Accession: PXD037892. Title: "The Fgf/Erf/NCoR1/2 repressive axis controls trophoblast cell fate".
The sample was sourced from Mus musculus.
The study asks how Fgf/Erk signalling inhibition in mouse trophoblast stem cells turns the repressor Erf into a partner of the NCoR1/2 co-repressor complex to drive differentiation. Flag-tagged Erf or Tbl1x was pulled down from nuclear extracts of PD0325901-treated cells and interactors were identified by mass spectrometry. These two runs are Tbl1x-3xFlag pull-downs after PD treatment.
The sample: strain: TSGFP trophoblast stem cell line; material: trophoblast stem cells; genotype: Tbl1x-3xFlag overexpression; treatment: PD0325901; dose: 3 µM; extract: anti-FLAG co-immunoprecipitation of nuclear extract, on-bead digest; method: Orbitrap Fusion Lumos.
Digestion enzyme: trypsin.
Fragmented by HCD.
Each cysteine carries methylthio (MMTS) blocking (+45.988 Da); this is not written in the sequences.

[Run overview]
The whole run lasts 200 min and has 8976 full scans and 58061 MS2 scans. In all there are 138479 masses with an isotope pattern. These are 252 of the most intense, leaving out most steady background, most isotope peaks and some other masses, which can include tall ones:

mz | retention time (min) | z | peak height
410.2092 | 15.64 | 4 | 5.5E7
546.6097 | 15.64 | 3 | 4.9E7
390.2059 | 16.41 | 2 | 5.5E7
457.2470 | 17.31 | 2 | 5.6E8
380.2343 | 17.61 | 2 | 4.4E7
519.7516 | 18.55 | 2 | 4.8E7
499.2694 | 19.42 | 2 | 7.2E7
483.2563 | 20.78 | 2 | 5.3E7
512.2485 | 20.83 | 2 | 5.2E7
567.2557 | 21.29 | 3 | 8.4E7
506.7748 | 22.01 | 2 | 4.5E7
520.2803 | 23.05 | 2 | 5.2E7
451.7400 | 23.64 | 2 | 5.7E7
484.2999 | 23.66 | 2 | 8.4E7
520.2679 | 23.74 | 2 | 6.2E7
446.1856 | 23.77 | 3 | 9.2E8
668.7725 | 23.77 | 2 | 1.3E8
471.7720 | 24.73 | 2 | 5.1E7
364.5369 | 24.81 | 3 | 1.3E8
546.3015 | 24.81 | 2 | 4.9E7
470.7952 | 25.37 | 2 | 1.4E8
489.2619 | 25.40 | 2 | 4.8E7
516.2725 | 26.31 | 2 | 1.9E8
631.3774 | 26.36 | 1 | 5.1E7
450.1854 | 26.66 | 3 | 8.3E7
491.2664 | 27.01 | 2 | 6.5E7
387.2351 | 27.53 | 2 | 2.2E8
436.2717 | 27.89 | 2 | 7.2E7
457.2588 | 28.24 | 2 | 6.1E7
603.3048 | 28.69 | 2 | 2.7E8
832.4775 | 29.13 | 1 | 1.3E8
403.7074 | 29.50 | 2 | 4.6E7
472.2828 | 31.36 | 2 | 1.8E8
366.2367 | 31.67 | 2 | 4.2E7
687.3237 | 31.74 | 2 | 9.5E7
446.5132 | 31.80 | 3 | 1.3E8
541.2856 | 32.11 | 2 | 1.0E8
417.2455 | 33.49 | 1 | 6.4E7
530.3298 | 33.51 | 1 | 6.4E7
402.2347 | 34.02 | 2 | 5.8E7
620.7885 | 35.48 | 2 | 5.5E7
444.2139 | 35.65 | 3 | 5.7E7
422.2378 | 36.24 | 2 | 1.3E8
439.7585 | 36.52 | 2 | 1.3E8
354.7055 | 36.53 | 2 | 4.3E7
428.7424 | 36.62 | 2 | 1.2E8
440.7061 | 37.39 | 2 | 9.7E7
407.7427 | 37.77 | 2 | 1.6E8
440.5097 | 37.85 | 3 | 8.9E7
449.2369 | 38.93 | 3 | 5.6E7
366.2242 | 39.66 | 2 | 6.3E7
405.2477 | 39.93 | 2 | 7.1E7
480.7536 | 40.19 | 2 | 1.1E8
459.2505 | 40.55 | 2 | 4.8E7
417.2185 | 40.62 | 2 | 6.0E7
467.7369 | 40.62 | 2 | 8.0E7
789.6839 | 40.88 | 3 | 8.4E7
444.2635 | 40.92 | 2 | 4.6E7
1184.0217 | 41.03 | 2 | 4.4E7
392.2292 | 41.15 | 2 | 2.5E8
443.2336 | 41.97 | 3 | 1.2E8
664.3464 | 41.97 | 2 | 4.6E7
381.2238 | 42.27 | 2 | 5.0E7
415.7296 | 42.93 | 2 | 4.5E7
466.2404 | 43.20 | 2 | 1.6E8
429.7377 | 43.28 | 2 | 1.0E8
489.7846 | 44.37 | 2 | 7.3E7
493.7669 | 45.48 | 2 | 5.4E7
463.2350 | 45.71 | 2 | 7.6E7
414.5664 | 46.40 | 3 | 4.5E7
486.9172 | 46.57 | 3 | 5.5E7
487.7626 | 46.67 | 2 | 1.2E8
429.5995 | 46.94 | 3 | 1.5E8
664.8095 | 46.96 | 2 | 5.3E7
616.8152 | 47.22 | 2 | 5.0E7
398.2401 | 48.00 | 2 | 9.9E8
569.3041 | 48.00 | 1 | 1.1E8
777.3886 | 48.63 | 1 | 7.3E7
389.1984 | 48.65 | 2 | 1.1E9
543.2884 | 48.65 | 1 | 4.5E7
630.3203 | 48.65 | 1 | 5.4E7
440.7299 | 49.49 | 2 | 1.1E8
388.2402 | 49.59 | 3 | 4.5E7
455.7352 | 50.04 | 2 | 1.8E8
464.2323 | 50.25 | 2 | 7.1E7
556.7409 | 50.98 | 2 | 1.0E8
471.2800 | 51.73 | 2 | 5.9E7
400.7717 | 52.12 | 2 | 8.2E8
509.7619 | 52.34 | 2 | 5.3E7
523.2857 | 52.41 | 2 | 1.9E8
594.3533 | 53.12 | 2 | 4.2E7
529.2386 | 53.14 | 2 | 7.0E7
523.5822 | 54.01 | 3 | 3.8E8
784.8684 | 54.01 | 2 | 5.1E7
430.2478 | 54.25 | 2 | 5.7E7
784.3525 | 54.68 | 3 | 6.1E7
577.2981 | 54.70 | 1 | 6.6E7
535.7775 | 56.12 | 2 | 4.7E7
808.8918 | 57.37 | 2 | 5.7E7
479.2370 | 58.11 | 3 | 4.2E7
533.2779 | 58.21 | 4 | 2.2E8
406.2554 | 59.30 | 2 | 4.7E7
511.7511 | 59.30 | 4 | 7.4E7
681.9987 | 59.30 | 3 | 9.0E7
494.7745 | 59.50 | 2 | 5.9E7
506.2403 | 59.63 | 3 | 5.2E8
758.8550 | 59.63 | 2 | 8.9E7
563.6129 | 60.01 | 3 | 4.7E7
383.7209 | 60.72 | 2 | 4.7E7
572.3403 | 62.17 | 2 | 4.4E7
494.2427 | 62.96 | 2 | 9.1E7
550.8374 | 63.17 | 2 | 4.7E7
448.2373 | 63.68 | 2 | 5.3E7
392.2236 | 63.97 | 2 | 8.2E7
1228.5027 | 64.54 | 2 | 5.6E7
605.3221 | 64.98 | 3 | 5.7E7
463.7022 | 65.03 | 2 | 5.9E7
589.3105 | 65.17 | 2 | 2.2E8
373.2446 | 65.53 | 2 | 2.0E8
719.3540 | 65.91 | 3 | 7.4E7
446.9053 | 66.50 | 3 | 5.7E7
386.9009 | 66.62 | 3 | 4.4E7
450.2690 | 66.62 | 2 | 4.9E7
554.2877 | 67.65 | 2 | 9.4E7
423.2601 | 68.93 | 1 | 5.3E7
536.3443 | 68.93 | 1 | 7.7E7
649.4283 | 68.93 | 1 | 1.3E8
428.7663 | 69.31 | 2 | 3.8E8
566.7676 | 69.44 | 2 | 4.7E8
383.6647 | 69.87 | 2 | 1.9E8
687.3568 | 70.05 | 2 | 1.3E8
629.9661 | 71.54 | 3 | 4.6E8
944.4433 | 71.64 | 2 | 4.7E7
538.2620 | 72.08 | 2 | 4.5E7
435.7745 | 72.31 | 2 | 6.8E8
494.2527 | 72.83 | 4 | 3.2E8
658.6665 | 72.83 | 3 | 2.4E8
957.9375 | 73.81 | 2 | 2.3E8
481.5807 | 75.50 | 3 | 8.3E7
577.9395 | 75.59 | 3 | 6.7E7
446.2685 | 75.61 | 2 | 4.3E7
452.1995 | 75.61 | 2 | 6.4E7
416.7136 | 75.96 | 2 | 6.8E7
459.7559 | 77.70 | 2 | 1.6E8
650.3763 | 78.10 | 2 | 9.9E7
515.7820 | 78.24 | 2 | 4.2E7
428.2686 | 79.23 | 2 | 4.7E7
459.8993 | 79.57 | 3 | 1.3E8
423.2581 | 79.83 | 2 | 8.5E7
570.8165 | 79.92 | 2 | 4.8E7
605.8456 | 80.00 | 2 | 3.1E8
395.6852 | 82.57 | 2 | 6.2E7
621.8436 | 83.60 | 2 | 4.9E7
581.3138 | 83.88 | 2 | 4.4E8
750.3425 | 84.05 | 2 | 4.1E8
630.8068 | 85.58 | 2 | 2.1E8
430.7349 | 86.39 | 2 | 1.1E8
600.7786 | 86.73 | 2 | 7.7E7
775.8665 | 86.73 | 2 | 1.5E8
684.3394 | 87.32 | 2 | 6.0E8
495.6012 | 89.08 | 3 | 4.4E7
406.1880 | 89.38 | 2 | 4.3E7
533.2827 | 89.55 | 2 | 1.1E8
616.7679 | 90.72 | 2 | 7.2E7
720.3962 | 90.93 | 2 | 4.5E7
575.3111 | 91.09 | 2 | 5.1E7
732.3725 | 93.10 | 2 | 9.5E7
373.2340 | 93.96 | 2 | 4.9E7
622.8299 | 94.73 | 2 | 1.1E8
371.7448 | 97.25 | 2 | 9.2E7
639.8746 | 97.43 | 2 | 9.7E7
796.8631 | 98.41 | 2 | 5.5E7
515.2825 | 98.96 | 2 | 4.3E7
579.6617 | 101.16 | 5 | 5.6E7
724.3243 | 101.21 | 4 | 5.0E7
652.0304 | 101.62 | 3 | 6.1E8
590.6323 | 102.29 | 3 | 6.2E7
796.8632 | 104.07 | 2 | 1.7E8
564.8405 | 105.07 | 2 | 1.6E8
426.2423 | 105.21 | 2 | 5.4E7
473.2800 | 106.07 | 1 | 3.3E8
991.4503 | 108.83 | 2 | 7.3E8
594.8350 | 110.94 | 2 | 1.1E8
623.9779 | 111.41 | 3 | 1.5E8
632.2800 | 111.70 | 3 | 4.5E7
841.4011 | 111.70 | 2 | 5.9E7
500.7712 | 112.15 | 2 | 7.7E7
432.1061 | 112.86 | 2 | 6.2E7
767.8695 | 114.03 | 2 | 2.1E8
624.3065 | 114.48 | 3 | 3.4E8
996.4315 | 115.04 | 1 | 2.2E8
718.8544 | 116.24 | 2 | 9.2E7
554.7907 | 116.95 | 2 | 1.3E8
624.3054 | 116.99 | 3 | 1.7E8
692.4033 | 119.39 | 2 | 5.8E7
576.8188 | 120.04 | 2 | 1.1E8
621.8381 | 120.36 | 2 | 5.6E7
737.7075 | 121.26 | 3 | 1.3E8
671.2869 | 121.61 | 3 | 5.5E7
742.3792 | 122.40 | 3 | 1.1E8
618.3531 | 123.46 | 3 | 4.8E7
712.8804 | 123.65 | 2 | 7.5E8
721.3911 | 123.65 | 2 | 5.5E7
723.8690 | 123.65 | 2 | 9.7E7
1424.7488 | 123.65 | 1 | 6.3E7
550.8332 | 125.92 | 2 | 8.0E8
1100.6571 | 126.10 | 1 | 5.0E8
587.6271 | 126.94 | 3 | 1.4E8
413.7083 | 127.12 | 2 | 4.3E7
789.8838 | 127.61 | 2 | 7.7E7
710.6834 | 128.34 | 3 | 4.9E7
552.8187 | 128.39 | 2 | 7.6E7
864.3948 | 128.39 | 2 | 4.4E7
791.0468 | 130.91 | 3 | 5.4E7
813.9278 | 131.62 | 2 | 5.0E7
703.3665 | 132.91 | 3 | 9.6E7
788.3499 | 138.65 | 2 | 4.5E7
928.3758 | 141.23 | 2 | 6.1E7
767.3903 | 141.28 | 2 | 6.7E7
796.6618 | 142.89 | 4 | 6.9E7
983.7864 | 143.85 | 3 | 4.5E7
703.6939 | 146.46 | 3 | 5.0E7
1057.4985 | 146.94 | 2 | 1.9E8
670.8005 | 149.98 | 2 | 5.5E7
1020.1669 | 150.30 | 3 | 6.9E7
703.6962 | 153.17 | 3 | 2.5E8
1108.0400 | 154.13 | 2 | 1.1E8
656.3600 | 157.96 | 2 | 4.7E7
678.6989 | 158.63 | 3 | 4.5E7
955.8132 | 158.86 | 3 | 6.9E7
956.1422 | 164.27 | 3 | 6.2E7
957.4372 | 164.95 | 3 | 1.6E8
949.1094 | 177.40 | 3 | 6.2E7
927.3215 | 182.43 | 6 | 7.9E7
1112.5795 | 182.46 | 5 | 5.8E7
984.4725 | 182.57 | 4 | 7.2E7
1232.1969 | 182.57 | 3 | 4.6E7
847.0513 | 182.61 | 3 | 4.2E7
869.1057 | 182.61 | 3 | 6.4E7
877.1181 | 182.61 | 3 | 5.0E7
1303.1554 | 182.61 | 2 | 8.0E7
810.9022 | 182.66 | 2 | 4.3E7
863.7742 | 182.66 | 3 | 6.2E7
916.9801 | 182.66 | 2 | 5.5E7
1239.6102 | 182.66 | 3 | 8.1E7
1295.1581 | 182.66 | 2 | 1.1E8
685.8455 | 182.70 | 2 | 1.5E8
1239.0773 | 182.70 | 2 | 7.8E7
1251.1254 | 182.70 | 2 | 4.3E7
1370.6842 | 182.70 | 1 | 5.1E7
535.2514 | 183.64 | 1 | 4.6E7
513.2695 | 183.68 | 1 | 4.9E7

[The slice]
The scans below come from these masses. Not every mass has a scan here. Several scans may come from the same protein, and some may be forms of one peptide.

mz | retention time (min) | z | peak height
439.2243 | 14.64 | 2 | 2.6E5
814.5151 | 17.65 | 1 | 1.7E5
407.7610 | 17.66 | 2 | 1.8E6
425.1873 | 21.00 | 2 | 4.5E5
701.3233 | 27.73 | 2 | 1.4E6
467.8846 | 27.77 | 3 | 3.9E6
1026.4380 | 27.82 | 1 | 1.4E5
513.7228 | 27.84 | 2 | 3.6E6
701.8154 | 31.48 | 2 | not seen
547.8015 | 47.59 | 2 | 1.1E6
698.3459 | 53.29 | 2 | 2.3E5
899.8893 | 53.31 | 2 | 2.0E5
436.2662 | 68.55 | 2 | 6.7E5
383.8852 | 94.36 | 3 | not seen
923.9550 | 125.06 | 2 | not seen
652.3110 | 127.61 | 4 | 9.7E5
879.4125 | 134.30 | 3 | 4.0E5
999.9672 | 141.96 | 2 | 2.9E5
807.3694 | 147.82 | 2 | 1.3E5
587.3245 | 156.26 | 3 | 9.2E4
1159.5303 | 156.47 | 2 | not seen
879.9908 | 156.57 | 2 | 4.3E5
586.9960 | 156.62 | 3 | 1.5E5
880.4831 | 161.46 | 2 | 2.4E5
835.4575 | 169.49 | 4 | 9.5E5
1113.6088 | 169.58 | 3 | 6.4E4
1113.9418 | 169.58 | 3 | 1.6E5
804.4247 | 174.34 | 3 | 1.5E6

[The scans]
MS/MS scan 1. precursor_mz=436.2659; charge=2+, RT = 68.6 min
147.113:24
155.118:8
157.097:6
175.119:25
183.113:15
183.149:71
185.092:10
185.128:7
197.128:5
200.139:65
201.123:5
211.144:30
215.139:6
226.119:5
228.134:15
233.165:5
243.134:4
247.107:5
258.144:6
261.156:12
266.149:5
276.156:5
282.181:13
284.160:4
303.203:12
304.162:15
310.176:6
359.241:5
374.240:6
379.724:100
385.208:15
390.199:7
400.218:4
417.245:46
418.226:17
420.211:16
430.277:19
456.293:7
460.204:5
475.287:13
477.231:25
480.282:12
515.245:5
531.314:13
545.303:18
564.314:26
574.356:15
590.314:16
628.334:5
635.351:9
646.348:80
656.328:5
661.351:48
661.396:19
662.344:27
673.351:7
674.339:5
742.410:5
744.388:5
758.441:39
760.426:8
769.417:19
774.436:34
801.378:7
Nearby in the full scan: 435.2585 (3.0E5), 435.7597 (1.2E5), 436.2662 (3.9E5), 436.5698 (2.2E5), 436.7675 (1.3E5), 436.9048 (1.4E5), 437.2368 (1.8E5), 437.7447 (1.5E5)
Marked peaks: 147.113 [y1 +K]; 261.156 [y2 +N]; 374.240 [y3 +L]; 475.287 [y4 +T]; 574.356 [y5 +V]; 758.441 [y7 +PS]; 379.724 [y7^2]; 211.144 [b2 +IP]; 480.282 [b5-H2O]; 183.149 [a2]; 266.149 [PSV-H2O internal]; 284.160 [PSV internal]; 385.208 [PSVT internal]
ID: IPSVTLNK, probability 99%
Source protein: U11/U12 small nuclear ribonucleoprotein 48 kDa protein (Snrnp48, Q9D361)
Likely interfering peptide: KLESTNAFLER, charge 3, m/z 436.57; its peaks: 175.119 [y1]; 304.162 [y2]; 417.245 [y3]; 564.314 [y4]; 635.351 [y5]; 673.351 [b6]; 744.388 [b7]

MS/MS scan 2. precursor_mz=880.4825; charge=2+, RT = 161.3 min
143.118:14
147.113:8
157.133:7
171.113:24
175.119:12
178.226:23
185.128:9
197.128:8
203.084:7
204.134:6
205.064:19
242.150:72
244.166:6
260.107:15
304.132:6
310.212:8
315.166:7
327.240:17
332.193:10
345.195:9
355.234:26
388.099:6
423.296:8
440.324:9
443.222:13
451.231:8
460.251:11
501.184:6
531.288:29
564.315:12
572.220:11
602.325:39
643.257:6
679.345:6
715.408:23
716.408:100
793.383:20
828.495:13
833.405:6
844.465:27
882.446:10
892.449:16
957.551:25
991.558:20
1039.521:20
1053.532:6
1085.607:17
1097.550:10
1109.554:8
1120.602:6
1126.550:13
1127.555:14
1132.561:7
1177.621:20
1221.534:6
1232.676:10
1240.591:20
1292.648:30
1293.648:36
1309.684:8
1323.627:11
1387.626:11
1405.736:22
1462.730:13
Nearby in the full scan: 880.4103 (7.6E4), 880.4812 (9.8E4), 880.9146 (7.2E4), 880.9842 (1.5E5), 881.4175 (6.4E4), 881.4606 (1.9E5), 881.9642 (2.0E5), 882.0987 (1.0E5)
Marked peaks: 147.113 [y1 +K]; 204.134 [y2 +G]; 332.193 [y3 +Q]; 460.251 [y4 +Q]; 531.288 [y5 +A]; 602.325 [y6 +A]; 715.408 [y7 +L]; 828.495 [y8 +L]; 991.558 [y9 +Y]; 1120.602 [y10 +E]; 1177.621 [y11 +G]; 1292.648 [y12 +N[+0.9840]]; 1405.736 [y13 +L]; 171.113 [b2 +GL]; 242.150 [b3 +A]; 355.234 [b4 +L]; 315.166 [y3-NH3]; 443.222 [y4-NH3]; 143.118 [a2]; 327.240 [a4]; 1293.648 [y12 13C]
ID: GLALLN[+0.9840]GEYLLAAQQGK, probability 99%
Source protein: WD repeat-containing protein 18 (Wdr18, Q4VBE8)

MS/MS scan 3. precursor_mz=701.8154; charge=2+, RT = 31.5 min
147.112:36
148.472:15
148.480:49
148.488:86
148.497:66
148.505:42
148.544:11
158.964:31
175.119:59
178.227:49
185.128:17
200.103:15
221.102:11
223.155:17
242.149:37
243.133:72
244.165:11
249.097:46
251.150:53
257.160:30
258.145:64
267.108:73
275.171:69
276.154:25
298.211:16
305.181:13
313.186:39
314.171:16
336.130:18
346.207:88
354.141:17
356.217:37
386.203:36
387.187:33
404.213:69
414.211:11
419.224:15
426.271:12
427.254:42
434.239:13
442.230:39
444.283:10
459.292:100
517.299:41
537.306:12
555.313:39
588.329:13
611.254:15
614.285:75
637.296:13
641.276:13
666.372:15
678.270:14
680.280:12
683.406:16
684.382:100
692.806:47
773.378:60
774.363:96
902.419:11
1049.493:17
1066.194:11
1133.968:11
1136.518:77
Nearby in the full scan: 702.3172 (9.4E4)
Marked peaks: 147.112 [y1 +K]; 305.181 [y3 +TG]; 419.224 [y4 +N]; 774.363 [y7 +PEQ[+0.9840]]; 902.419 [y8 +Q]; 1049.493 [y9 +F]; 1136.518 [y10 +S]; 637.296 [y11^2 +H]; 267.108 [b2 +EH]; 354.141 [b3 +S]; 249.097 [b2-H2O]; 336.130 [b3-H2O]; 611.254 [b5-H2O]; 692.806 [prec-H2O^2]
ID: EHSFQPEQ[+0.9840]NTGK, probability 70%; alternatively EHSFQ[+0.9840]PEQNTGK, probability 20%
Positional isomers that this scan does not fully resolve.
Source protein: WD repeat-containing protein 18 (Wdr18, Q4VBE8)

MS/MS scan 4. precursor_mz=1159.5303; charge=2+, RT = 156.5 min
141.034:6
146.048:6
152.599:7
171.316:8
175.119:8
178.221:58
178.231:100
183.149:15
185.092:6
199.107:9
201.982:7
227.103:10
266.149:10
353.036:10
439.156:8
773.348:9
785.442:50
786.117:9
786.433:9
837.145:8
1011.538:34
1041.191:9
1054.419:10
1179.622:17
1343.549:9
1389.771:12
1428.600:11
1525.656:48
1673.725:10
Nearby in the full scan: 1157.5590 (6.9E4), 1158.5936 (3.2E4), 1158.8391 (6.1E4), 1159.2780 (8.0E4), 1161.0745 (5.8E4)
Marked peaks: no ion series assigned
ID: unassigned

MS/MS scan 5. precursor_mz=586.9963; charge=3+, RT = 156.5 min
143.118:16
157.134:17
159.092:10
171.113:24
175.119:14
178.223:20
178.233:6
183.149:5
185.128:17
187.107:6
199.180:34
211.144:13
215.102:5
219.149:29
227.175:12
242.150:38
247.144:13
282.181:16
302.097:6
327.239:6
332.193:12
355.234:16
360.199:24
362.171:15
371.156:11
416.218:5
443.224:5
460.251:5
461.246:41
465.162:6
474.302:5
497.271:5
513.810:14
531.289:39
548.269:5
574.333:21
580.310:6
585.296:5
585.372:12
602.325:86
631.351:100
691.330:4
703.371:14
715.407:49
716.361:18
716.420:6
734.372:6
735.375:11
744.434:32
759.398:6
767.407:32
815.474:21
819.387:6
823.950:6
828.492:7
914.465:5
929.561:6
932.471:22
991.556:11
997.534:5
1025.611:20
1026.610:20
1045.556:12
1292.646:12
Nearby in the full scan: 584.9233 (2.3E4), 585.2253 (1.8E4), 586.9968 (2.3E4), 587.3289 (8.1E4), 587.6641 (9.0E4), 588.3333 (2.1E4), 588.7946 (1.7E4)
Compared with scan 2, the neutral mass is about 0.98 Da lighter. Recurring here: scan 2's b4, y3, y4, y5, y6, y7, y8 and y9.
Marked peaks: 332.193 [y3 +QGK]; 460.251 [y4 +Q]; 531.289 [y5 +A]; 602.325 [y6 +A]; 715.407 [y7 +L]; 828.492 [y8 +L]; 991.556 [y9 +Y]; 171.113 [b2 +GL]; 242.150 [b3 +A]; 355.234 [b4 +L]; 187.107 [y2-NH3]; 443.224 [y4-NH3]; 585.296 [y6-NH3]; 580.310 [y11-H2O^2]; 914.465 [b9-NH3]; 143.118 [a2]; 327.239 [a4]
ID: GLALLNGEYLLAAQQGK, probability 99%
Source protein: WD repeat-containing protein 18 (Wdr18, Q4VBE8)

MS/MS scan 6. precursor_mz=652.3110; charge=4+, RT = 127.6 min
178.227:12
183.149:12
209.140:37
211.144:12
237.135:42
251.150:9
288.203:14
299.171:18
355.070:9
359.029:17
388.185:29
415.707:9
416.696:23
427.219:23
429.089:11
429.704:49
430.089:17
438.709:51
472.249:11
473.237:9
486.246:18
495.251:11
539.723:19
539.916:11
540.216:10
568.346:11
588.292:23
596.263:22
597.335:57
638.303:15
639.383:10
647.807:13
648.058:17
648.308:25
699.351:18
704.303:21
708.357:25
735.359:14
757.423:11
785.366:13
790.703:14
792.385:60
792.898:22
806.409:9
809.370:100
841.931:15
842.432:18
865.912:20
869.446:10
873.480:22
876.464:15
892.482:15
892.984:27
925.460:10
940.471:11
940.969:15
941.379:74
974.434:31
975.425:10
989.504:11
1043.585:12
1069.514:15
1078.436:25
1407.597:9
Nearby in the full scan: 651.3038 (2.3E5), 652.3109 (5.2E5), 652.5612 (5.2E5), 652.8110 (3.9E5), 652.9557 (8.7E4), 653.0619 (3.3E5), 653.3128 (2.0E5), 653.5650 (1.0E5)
Marked peaks: 588.292 [y6]; 735.359 [y7 +F]; 792.385 [y8 +G]; 941.379 [y9 +C]; 1078.436 [y10 +H]; 539.723 [y10^2]; 596.263 [y11^2 +L]; 1407.597 [y13 +TD]; 704.303 [y13^2]; 809.370 [y15^2 +PI]; 539.916 [y15^3]; 865.912 [y16^2 +L]; 790.703 [y21^3]; 237.135 [b2 +HV]; 638.303 [b5 +WSQ]; 388.185 [b6^2 +H]; 438.709 [b7^2 +T]; 989.504 [b8 +L]; 495.251 [b8^2]; 708.357 [b12^2]; 429.704 [b7-H2O^2]; 486.246 [b8-H2O^2]; 1069.514 [b9-NH3]; 699.351 [b12-H2O^2]; 209.140 [a2]; 647.807 [prec-H2O^4]; 648.058 [prec-NH3^4]; 183.149 [LP-CO internal]; 211.144 [LP internal]; 251.150 [LH internal]; 427.219 [PITD internal]; 648.308 [prec-NH3^4 13C]
ID: HVWSQHTLPITDLHCGFGGPMAR, probability 99%
Source protein: WD repeat-containing protein 18 (Wdr18, Q4VBE8)

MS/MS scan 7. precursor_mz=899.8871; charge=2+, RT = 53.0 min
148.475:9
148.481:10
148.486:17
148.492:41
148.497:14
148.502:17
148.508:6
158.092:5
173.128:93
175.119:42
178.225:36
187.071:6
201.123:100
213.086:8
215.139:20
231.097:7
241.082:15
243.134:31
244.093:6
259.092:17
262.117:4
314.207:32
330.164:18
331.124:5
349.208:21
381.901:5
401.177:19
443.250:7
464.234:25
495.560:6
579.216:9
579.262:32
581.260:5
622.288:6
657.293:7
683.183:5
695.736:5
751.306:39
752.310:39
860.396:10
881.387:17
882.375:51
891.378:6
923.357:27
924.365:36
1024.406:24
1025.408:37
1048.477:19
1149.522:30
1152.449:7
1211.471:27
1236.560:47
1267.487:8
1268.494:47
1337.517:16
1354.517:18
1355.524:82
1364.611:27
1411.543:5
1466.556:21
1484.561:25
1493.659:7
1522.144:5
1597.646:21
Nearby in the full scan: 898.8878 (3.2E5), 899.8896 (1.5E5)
Marked peaks: 175.119 [y1 +R]; 860.396 [y7]; 1048.477 [y9 +ST]; 1149.522 [y10 +T]; 1236.560 [y11 +S]; 1364.611 [y13 +GA]; 1493.659 [y14 +E]; 158.092 [y1-NH3]; 891.378 [prec-NH3^2]
ID: SSMEGASTSTTENFGHR, probability 90%
Source protein: F-box only protein 11 (Fbxo11, Q7TPD1)

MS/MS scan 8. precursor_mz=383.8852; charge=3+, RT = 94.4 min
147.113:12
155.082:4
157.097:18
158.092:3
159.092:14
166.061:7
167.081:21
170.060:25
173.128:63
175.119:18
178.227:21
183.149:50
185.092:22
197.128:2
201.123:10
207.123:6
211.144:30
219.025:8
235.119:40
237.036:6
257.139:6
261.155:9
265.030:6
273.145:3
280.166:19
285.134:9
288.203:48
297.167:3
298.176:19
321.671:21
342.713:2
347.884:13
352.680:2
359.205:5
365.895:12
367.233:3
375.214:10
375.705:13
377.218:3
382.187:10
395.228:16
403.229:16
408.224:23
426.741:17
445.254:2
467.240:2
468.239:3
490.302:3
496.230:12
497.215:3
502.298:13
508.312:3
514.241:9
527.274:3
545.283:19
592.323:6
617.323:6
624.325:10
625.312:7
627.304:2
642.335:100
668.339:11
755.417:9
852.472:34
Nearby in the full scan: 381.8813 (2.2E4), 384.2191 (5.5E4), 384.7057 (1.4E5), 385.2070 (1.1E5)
Marked peaks: 147.113 [y1 +K]; 261.155 [y2 +N]; 408.224 [y3 +F]; 545.283 [y4 +H]; 273.145 [y4^2]; 642.335 [y5 +P]; 321.671 [y5^2]; 755.417 [y6 +L]; 852.472 [y7 +P]; 426.741 [y7^2]; 185.092 [b2 +PS]; 298.176 [b3 +L]; 395.228 [b4 +P]; 508.312 [b5 +L]; 445.254 [b8^2 +PHF]; 527.274 [y4-H2O]; 625.312 [y5-NH3]; 167.081 [b2-H2O]; 280.166 [b3-H2O]; 377.218 [b4-H2O]; 490.302 [b5-H2O]; 157.097 [a2]; 367.233 [a4]; 173.128 [SL-CO internal]; 183.149 [LP-CO internal]; 201.123 [SL internal]; 207.123 [PH-CO internal]; 211.144 [LP internal]; 235.119 [PH internal]; 257.139 [HF-CO internal]; 285.134 [HF internal]; 382.187 [PHF internal]; 496.230 [PHFN internal]; 592.323 [PLPHF internal]
ID: PSLPLPHFNK, probability 99%
Source protein: WD repeat-containing protein 18 (Wdr18, Q4VBE8)

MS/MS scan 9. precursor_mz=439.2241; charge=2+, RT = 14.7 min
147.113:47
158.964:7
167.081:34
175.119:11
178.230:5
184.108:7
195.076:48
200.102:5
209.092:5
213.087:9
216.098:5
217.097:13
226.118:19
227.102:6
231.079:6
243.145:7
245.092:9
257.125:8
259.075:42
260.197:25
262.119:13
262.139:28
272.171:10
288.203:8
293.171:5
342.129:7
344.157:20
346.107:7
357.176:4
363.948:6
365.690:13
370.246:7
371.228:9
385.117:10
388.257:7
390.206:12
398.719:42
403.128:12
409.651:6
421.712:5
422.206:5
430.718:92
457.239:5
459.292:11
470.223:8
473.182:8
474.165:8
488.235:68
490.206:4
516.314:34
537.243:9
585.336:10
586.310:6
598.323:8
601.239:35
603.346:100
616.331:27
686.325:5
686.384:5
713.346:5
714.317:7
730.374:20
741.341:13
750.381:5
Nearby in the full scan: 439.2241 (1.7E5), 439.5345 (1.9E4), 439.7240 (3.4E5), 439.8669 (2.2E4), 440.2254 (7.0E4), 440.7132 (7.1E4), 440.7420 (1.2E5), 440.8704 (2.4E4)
Marked peaks: 147.113 [y1 +K]; 262.139 [y2 +D]; 488.235 [y4 +PE]; 616.331 [y5 +K]; 730.374 [y6 +N]; 365.690 [y6^2]; 262.119 [b2 +FN]; 470.223 [y4-H2O]; 598.323 [y5-H2O]; 713.346 [y6-NH3]; 357.176 [y6-NH3^2]; 245.092 [b2-NH3]; 714.317 [b6-NH3]; 342.129 [PED internal]
ID: FNKPEDK, probability 98%
Source protein: Ubiquitin-ribosomal protein eS31 fusion protein (Rps27a, P62983)

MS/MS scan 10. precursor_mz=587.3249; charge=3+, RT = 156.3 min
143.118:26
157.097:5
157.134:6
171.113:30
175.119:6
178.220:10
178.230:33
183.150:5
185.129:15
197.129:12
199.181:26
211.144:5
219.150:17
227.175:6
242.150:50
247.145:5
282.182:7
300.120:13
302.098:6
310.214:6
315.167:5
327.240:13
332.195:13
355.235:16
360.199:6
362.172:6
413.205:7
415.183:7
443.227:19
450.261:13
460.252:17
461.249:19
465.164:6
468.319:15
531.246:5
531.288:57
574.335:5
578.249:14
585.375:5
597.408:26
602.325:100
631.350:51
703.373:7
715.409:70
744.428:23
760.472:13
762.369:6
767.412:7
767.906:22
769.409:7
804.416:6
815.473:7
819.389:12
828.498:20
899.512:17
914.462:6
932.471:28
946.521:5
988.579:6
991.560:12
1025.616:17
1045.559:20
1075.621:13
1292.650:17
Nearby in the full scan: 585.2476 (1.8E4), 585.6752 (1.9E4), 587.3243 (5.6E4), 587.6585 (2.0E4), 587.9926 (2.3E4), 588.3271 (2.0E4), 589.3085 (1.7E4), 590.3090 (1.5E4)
The same neutral mass as scan 2, at another charge, but 5 min earlier. Shared peaks include scan 2's y3, y4, y5, y6, y7, y8, y9 and y12.
Marked peaks: 332.195 [y3 +QGK]; 460.252 [y4 +Q]; 531.288 [y5 +A]; 602.325 [y6 +A]; 715.409 [y7 +L]; 828.498 [y8 +L]; 991.560 [y9 +Y]; 1292.650 [y12 +N[+0.9840]GE]; 703.373 [y13^2 +L]; 171.113 [b2 +GL]; 242.150 [b3 +A]; 355.235 [b4 +L]; 468.319 [b5 +L]; 769.409 [b8 +N[+0.9840]GE]; 932.471 [b9 +Y]; 1045.559 [b10 +L]; 315.167 [y3-NH3]; 443.227 [y4-NH3]; 914.462 [b9-H2O]; 143.118 [a2]; 327.240 [a4]; 157.134 [LA-CO internal]; 185.129 [LA internal]; 199.181 [LL-CO internal]; 227.175 [LL internal]; 302.098 [N[+0.9840]GE internal]; 415.183 [LN[+0.9840]GE internal]; 465.164 [N[+0.9840]GEY internal]
ID: GLALLN[+0.9840]GEYLLAAQQGK, probability 95%
Source protein: WD repeat-containing protein 18 (Wdr18, Q4VBE8)

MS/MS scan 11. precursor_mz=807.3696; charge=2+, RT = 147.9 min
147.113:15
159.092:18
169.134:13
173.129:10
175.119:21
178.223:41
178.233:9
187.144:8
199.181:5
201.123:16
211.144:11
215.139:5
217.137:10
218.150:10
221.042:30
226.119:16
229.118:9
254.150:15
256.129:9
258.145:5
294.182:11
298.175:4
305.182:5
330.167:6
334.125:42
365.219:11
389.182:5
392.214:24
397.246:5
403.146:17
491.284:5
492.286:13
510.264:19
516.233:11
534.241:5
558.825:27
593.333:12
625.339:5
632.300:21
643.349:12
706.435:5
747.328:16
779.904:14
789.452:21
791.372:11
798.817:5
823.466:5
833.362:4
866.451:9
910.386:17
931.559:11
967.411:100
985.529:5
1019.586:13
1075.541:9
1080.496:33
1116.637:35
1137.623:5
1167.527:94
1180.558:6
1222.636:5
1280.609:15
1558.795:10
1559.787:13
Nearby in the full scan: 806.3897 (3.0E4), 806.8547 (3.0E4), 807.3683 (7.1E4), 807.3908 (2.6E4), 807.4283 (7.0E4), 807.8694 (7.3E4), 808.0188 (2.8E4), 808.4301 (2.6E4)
Marked peaks: 175.119 [y1 +R]; 632.300 [y5]; 747.328 [y6 +D]; 910.386 [y7 +Y]; 967.411 [y8 +G]; 1080.496 [y9 +L]; 1167.527 [y10 +S]; 1280.609 [y11 +I]; 221.042 [b2 +AC]; 334.125 [b3 +L]; 534.241 [b5 +IS]; 516.233 [b5-H2O]; 173.129 [IS-CO internal]; 201.123 [IS internal]; 229.118 [VE internal]; 258.145 [SLG internal]
ID: ACLISLGYDVENDR, probability 99%
Source protein: Alpha-actinin-4 (Actn4, P57780)

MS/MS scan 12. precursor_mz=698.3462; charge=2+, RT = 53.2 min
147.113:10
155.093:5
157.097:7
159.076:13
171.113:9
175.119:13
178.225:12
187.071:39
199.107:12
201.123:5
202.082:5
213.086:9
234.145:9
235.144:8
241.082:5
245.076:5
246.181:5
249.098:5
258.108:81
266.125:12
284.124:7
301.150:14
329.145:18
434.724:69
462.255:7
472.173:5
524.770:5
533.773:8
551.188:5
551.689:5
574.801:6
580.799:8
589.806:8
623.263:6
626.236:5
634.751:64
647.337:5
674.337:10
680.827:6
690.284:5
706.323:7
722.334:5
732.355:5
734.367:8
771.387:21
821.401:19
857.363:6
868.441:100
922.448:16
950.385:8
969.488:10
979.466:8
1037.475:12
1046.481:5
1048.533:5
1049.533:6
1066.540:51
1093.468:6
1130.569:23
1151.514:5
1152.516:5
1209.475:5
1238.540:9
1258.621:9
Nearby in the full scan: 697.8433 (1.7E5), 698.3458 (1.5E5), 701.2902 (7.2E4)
Marked peaks: 175.119 [y1 +R]; 732.355 [y6]; 1130.569 [y10]; 1258.621 [y11 +Q]; 266.125 [b2 +HQ]; 249.098 [b2-NH3]
ID: HQGEVLAVEEER, probability 90%
Source protein: Pleckstrin homology-like domain family B member 1 (Phldb1, Q6PDH0)
Likely interfering peptide: GVSNDTSSLETER, charge 2, m/z 697.82; its peaks: 157.097 [b2]; 647.337 [y5]; 734.367 [y6]; 821.401 [y7]; 922.448 [y8]; 1037.475 [y9]; 1151.514 [y10]

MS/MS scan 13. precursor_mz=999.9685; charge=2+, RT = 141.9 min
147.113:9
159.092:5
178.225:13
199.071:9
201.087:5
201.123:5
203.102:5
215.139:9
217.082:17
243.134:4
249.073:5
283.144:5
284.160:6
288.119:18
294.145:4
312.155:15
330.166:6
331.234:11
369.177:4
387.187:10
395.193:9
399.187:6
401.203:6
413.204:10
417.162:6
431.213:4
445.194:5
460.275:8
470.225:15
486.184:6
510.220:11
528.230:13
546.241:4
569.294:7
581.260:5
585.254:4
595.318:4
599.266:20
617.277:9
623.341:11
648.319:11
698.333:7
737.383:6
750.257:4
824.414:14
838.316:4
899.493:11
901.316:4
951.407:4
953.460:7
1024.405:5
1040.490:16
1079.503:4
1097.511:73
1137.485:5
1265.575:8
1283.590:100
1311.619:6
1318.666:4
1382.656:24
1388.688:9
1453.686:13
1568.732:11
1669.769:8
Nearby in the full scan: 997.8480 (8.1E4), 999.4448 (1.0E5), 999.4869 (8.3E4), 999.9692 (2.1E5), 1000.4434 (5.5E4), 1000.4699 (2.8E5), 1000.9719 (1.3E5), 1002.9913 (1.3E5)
Marked peaks: 147.113 [y1 +K]; 331.234 [y3 +AI]; 460.275 [y4 +E]; 623.341 [y5 +Y]; 737.383 [y6 +N]; 824.414 [y7 +S]; 953.460 [y8 +E]; 1040.490 [y9 +S]; 1097.511 [y10 +G]; 1283.590 [y11 +W]; 1382.656 [y12 +V]; 1453.686 [y13 +A]; 1568.732 [y14 +D]; 1669.769 [y15 +T]; 217.082 [b2 +ES]; 330.166 [b3 +I]; 431.213 [b4 +T]; 546.241 [b5 +D]; 617.277 [b6 +A]; 1079.503 [y10-H2O]; 1265.575 [y11-H2O]; 199.071 [b2-H2O]; 312.155 [b3-H2O]; 413.204 [b4-H2O]; 528.230 [b5-H2O]; 599.266 [b6-H2O]; 698.333 [b7-H2O]; 201.087 [EA internal]; 201.123 [SI internal]; 215.139 [IT internal]; 288.119 [TDA internal]; 387.187 [TDAV internal]; 401.203 [ITDA internal]; 159.092 [immonium W]
ID: ESITDAVWGSESNYEAIK, probability 99%
Source protein: Nuclear pore complex protein Nup133 (Nup133, Q8R0G9)

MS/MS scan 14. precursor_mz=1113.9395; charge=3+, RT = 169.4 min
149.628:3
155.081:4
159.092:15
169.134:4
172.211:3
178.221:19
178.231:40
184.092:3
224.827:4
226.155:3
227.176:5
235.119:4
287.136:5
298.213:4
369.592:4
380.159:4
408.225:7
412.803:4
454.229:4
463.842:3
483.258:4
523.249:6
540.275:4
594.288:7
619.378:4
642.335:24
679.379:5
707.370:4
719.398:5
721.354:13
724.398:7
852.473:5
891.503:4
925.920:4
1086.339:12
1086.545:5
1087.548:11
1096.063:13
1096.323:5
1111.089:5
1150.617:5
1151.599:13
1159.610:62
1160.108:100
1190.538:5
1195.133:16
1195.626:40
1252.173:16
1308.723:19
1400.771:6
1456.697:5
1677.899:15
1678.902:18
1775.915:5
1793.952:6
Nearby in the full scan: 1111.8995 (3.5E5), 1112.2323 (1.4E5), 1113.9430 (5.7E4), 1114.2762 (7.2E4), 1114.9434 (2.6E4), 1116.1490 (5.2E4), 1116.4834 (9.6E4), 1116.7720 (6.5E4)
Marked peaks: 408.225 [y3 +FNK]; 642.335 [y5 +PH]; 852.473 [y7 +PL]; 1678.902 [y14]; 1793.952 [y15 +N[+0.9840]]; 1160.108 [y20^2]; 1195.626 [y21^2 +A]; 1252.173 [y22^2 +L]; 1308.723 [y23^2 +I]; 1400.771 [y25^2 +AI]; 155.081 [b2 +GP]; 540.275 [b6]; 724.398 [b8 +AI]; 1096.063 [b21^2]; 1775.915 [y15-H2O]; 1151.599 [y20-NH3^2]; 523.249 [b6-NH3]; 594.288 [b7-NH3]; 707.370 [b8-NH3]; 1087.548 [b21-NH3^2]; 226.155 [a3]; 227.176 [II internal]; 235.119 [PH internal]; 287.136 [TNA internal]; 298.213 [AII internal]; 483.258 [PVTNA internal]
ID: GPVTNAAIILAPPSMLN[+0.9840]PEFRPSLPLPHFNK, probability 35%
Source protein: WD repeat-containing protein 18 (Wdr18, Q4VBE8), if the peptide is right

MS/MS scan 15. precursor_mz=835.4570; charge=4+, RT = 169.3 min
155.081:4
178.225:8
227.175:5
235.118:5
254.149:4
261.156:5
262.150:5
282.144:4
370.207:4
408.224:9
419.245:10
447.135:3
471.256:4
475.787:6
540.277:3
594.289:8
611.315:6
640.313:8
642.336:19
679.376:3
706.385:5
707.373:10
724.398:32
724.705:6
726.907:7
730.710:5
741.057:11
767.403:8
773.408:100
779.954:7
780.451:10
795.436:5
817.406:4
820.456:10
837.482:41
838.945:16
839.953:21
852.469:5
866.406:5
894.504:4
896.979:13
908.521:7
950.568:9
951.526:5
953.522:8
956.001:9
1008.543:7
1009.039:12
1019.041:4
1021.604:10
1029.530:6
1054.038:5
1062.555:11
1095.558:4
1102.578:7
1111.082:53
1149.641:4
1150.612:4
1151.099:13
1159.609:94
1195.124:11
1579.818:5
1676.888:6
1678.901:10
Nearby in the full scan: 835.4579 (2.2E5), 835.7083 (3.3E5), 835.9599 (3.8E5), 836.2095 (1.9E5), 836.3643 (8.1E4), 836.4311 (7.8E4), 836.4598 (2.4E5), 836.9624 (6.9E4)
Compared with scan 8, this peptide measures about 2189.17 Da heavier. Recurring here: that scan's y2, y3, y5 and y7.
Marked peaks: 261.156 [y2 +NK]; 408.224 [y3 +F]; 642.336 [y5 +PH]; 852.469 [y7 +PL]; 1149.641 [y10 +PSL]; 726.907 [y12^2 +FR]; 1678.901 [y14 +PE]; 839.953 [y14^2]; 896.979 [y15^2 +N]; 953.522 [y16^2 +L]; 1019.041 [y17^2 +M]; 1062.555 [y18^2 +S]; 1111.082 [y19^2 +P]; 741.057 [y19^3]; 1159.609 [y20^2 +P]; 773.408 [y20^3]; 1195.124 [y21^2 +A]; 155.081 [b2 +GP]; 254.149 [b3 +V]; 540.277 [b6 +TNA]; 611.315 [b7 +A]; 724.398 [b8 +I]; 837.482 [b9 +I]; 950.568 [b10 +L]; 1021.604 [b11 +A]; 1054.038 [y18-NH3^2]; 1102.578 [y19-NH3^2]; 1150.612 [y20-H2O^2]; 1151.099 [y20-NH3^2]; 594.289 [b7-NH3]; 706.385 [b8-H2O]; 707.373 [b8-NH3]; 820.456 [b9-NH3]; 227.175 [II internal]; 235.118 [PH internal]; 282.144 [PPS internal]; 370.207 [NAAI internal]; 640.313 [PPSMLN internal]
ID: GPVTNAAIILAPPSMLNPEFRPSLPLPHFNK, probability 99%
Source protein: WD repeat-containing protein 18 (Wdr18, Q4VBE8)

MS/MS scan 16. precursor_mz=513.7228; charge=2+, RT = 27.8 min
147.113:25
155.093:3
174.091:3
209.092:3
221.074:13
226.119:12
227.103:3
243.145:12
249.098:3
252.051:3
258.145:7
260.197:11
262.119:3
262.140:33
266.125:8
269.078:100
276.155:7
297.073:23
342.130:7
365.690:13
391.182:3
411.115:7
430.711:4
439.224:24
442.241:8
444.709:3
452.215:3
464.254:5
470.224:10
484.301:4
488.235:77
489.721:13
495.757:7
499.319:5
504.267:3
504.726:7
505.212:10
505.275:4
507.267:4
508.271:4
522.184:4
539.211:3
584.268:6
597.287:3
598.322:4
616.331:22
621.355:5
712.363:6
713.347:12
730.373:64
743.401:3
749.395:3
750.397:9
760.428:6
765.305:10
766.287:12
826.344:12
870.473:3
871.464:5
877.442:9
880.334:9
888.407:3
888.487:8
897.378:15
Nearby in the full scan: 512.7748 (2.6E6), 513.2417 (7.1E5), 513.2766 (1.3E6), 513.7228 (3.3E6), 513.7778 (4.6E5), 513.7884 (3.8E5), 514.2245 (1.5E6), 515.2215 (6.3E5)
Compared with scan 9, this peptide measures about 149.00 Da heavier. Recurring here: that scan's y1, y2, y4, y5, y6 and y6^2. Shifted by that mass: scan 9's b2 to 411.115 (b3 here).
Marked peaks: 147.113 [y1 +K]; 262.140 [y2 +D]; 391.182 [y3 +E]; 488.235 [y4 +P]; 616.331 [y5 +K]; 730.373 [y6 +N]; 365.690 [y6^2]; 877.442 [y7 +F]; 439.224 [y7^2]; 297.073 [b2 +CF]; 411.115 [b3 +N]; 539.211 [b4 +K]; 765.305 [b6 +PE]; 880.334 [b7 +D]; 470.224 [y4-H2O]; 598.322 [y5-H2O]; 712.363 [y6-H2O]; 713.347 [y6-NH3]; 430.711 [y7-NH3^2]; 522.184 [b4-NH3]; 269.078 [a2]; 505.212 [prec-NH3^2]; 209.092 [PE-H2O internal]; 227.103 [PE internal]; 243.145 [NK internal]; 262.119 [FN internal]; 342.130 [PED internal]
ID: CFNKPEDK, probability 99%
Source protein: Ubiquitin-ribosomal protein eS31 fusion protein (Rps27a, P62983)

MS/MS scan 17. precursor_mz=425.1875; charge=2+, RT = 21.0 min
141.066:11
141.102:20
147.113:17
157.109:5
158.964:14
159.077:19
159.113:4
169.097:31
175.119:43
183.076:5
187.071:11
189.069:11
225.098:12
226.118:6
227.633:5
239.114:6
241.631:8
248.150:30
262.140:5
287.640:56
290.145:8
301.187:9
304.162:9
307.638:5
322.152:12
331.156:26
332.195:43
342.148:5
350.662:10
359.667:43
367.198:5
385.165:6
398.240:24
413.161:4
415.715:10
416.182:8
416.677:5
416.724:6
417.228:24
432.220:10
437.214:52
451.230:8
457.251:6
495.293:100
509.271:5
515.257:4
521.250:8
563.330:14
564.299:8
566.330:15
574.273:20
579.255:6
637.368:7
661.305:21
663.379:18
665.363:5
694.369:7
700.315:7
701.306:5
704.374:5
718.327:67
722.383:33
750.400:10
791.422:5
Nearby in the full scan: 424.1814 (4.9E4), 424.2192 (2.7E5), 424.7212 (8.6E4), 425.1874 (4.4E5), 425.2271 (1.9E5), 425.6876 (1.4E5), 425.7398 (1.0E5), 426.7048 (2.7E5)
Marked peaks: 175.119 [y1 +R]; 290.145 [y2 +D]; 437.214 [y3 +F]; 574.273 [y4 +H]; 287.640 [y4^2]; 661.305 [y5 +S]; 331.156 [y5^2]; 718.327 [y6 +G]; 359.667 [y6^2]; 189.069 [b2 +MG]; 413.161 [b4 +SH]; 157.109 [y1-H2O]; 322.152 [y5-H2O^2]; 700.315 [y6-H2O]; 701.306 [y6-NH3]; 350.662 [y6-H2O^2]; 385.165 [a4]; 416.182 [prec-H2O^2]; 416.677 [prec-NH3^2]
ID: MGSHFDR, probability 99%
Source protein: Ubiquitin-ribosomal protein eS31 fusion protein (Rps27a, P62983)

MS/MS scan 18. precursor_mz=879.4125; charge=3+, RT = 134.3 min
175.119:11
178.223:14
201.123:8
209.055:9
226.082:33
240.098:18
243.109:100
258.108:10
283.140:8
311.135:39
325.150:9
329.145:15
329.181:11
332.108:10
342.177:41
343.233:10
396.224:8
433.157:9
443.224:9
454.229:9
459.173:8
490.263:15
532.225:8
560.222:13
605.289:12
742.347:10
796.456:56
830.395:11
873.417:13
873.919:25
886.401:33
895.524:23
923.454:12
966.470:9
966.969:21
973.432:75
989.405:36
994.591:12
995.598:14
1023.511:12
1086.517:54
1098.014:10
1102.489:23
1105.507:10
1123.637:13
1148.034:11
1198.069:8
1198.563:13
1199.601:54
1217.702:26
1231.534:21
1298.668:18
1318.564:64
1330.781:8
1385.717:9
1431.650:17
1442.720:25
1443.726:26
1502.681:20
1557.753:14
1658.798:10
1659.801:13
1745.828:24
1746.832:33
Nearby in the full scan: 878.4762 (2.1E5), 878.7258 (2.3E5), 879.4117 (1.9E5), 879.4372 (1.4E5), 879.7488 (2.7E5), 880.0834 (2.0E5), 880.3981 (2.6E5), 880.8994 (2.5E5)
Marked peaks: 175.119 [y1 +R]; 490.263 [y4 +ESV]; 605.289 [y5 +D]; 742.347 [y6 +H]; 886.401 [y8 +GS]; 973.432 [y9 +S]; 1086.517 [y10 +L]; 1199.601 [y11 +L]; 1298.668 [y12 +V]; 1442.720 [y14 +GS]; 1557.753 [y15 +D]; 1658.798 [y16 +T]; 1745.828 [y17 +S]; 873.417 [y17^2]; 966.470 [y19^2 +SV]; 1148.034 [y22^2 +TCL]; 243.109 [b2 +NQ]; 342.177 [b3 +V]; 443.224 [b4 +T]; 226.082 [b2-NH3]; 325.150 [b3-NH3]; 201.123 [VT internal]; 329.181 [QVT internal]; 332.108 [DES internal]; 873.919 [y17^2 13C]; 1443.726 [y14 13C]; 1659.801 [y16 13C]; 1746.832 [y17 13C]
ID: NQVTCLSVSTDGSVLLSGSHDESVR, probability 99%
Source protein: WD repeat-containing protein 18 (Wdr18, Q4VBE8)
Likely interfering peptide: EQALSELSQDVTCYK, charge 2, m/z 880.40; its peaks: 258.108 [b2]; 329.145 [b3]; 459.173 [y3]; 560.222 [y4]; 989.405 [y8]; 1102.489 [y9]; 1231.534 [y10]; 1318.564 [y11]; 1431.650 [y12]; 1502.681 [y13]

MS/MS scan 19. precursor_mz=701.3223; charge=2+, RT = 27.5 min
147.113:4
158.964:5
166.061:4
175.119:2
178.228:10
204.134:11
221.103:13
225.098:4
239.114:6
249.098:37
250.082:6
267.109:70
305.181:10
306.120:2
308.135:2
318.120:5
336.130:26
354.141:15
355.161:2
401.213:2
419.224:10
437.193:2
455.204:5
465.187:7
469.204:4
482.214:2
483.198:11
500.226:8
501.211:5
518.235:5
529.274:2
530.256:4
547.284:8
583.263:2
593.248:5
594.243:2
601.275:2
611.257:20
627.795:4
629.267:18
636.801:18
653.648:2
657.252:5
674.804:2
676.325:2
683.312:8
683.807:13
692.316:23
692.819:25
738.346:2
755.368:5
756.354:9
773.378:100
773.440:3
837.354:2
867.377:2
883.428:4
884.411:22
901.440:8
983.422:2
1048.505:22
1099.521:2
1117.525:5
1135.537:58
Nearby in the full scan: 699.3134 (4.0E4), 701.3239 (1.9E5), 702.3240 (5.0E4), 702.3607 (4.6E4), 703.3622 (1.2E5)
Marked peaks: 147.113 [y1 +K]; 204.134 [y2 +G]; 305.181 [y3 +T]; 419.224 [y4 +N]; 547.284 [y5 +Q]; 676.325 [y6 +E]; 773.378 [y7 +P]; 901.440 [y8 +Q]; 1048.505 [y9 +F]; 1135.537 [y10 +S]; 636.801 [y11^2 +H]; 267.109 [b2 +EH]; 354.141 [b3 +S]; 501.211 [b4 +F]; 629.267 [b5 +Q]; 983.422 [b8 +PEQ]; 401.213 [y4-H2O]; 529.274 [y5-H2O]; 530.256 [y5-NH3]; 755.368 [y7-H2O]; 756.354 [y7-NH3]; 883.428 [y8-H2O]; 884.411 [y8-NH3]; 1117.525 [y10-H2O]; 627.795 [y11-H2O^2]; 249.098 [b2-H2O]; 336.130 [b3-H2O]; 483.198 [b4-H2O]; 611.257 [b5-H2O]; 837.354 [b7-H2O]; 239.114 [a2]; 601.275 [a5]; 692.316 [prec-H2O^2]; 225.098 [HS internal]; 355.161 [QPE internal]; 469.204 [PEQN internal]; 500.226 [HSFQ internal]; 692.819 [prec-H2O^2 13C]
ID: EHSFQPEQNTGK, probability 99%
Source protein: WD repeat-containing protein 18 (Wdr18, Q4VBE8)

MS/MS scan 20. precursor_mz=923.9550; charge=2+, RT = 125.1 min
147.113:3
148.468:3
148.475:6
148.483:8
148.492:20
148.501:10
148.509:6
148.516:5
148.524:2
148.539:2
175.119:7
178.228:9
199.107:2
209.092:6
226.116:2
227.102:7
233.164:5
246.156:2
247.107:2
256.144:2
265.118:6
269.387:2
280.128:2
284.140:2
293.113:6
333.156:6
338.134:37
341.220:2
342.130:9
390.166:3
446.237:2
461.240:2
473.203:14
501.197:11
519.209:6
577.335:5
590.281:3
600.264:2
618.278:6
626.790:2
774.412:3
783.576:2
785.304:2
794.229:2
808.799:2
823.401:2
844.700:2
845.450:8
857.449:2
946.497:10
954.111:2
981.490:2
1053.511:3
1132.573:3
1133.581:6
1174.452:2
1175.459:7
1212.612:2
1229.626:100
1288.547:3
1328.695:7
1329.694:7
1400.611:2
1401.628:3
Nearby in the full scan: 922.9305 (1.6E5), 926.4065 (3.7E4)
Marked peaks: 175.119 [y1 +R]; 774.412 [y8]; 845.450 [y9 +A]; 946.497 [y10 +T]; 1132.573 [y11 +W]; 1229.626 [y12 +P]; 1328.695 [y13 +V]; 227.102 [b2 +EP]; 519.209 [b4 +EY]; 618.278 [b5 +V]; 209.092 [b2-H2O]; 338.134 [b3-H2O]; 501.197 [b4-H2O]; 600.264 [b5-H2O]; 199.107 [a2]; 590.281 [a5]; 256.144 [PW-CO internal]; 265.118 [EY-CO internal]; 284.140 [PW internal]; 293.113 [EY internal]; 390.166 [PEY internal]; 1329.694 [y13 13C]
ID: EPEYVPWTATSGPSGIR, probability 99%
Source protein: Nuclear pore complex protein Nup133 (Nup133, Q8R0G9)

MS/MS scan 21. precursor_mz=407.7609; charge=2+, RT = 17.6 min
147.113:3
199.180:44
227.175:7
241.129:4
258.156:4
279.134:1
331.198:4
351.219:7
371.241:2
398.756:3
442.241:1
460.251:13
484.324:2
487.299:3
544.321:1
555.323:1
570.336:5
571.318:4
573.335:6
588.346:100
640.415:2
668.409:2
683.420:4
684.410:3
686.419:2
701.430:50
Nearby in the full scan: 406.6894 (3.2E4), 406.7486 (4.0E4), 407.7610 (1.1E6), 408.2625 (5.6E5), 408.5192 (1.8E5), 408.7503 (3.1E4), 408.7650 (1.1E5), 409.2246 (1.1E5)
Marked peaks: 147.113 [y1 +K]; 331.198 [y3 +PS]; 487.299 [y4 +R]; 588.346 [y5 +T]; 701.430 [y6 +I]; 351.219 [y6^2]; 227.175 [b2 +II]; 484.324 [b4 +TR]; 668.409 [b6 +PS]; 570.336 [y5-H2O]; 571.318 [y5-NH3]; 683.420 [y6-H2O]; 684.410 [y6-NH3]; 199.180 [a2]; 640.415 [a6]; 398.756 [prec-H2O^2]; 258.156 [TR internal]; 371.241 [ITR internal]; 442.241 [TRPS internal]
ID: IITRPSK, probability 99%
Source protein: WD repeat-containing protein 18 (Wdr18, Q4VBE8)

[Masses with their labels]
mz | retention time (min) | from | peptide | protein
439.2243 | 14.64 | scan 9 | FNKPEDK | Rps27a
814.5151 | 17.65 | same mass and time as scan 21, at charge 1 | IITRPSK | Wdr18
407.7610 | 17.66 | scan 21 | IITRPSK | Wdr18
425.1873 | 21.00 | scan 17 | MGSHFDR | Rps27a
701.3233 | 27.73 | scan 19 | EHSFQPEQNTGK | Wdr18
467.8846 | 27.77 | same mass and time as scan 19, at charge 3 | EHSFQPEQNTGK | Wdr18
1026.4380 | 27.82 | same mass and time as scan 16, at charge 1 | CFNKPEDK | Rps27a
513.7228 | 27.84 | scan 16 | CFNKPEDK | Rps27a
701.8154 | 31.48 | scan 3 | EHSFQPEQ[+0.9840]NTGK (site uncertain) | Wdr18
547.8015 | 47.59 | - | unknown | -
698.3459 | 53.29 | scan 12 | HQGEVLAVEEER | Phldb1
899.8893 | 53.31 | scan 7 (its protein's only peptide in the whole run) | SSMEGASTSTTENFGHR | Fbxo11 (rests on one peptide)
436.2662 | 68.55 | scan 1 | IPSVTLNK | Snrnp48
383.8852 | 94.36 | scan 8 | PSLPLPHFNK | Wdr18
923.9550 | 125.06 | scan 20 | EPEYVPWTATSGPSGIR | Nup133
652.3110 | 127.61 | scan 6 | HVWSQHTLPITDLHCGFGGPMAR | Wdr18
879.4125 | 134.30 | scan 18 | NQVTCLSVSTDGSVLLSGSHDESVR | Wdr18
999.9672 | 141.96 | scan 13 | ESITDAVWGSESNYEAIK | Nup133
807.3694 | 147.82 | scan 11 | ACLISLGYDVENDR | Actn4
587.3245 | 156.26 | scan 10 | GLALLN[+0.9840]GEYLLAAQQGK | Wdr18
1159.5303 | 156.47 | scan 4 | unknown | -
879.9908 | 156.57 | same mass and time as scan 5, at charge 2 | GLALLNGEYLLAAQQGK | Wdr18
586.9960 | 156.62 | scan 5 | GLALLNGEYLLAAQQGK | Wdr18
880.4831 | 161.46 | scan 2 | GLALLN[+0.9840]GEYLLAAQQGK | Wdr18
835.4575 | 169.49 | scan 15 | GPVTNAAIILAPPSMLNPEFRPSLPLPHFNK | Wdr18
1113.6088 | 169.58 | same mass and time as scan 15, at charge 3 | GPVTNAAIILAPPSMLNPEFRPSLPLPHFNK | Wdr18
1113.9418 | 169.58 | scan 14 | GPVTNAAIILAPPSMLN[+0.9840]PEFRPSLPLPHFNK (only a guess) | Wdr18, if the peptide is right
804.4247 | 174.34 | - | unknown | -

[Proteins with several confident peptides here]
- Scans 2, 3, 5, 6, 8, 10, 15, 18, 19 and 21: 7 peptides of WD repeat-containing protein 18 (Wdr18, Q4VBE8). These scans cover residues 43-59, 166-188, 252-263, 270-294, 311-341 and 425-431 of its 431 residues. Scan 14 may belong here too.
- Scans 9, 16 and 17: 3 peptides of Ubiquitin-ribosomal protein eS31 fusion protein (Rps27a, P62983). These scans cover residues 132-138 and 149-156 of its 156 residues.
- Scans 13 and 20: 2 peptides of Nuclear pore complex protein Nup133 (Nup133, Q8R0G9). These scans cover residues 317-334 and 758-774 of its 1155 residues.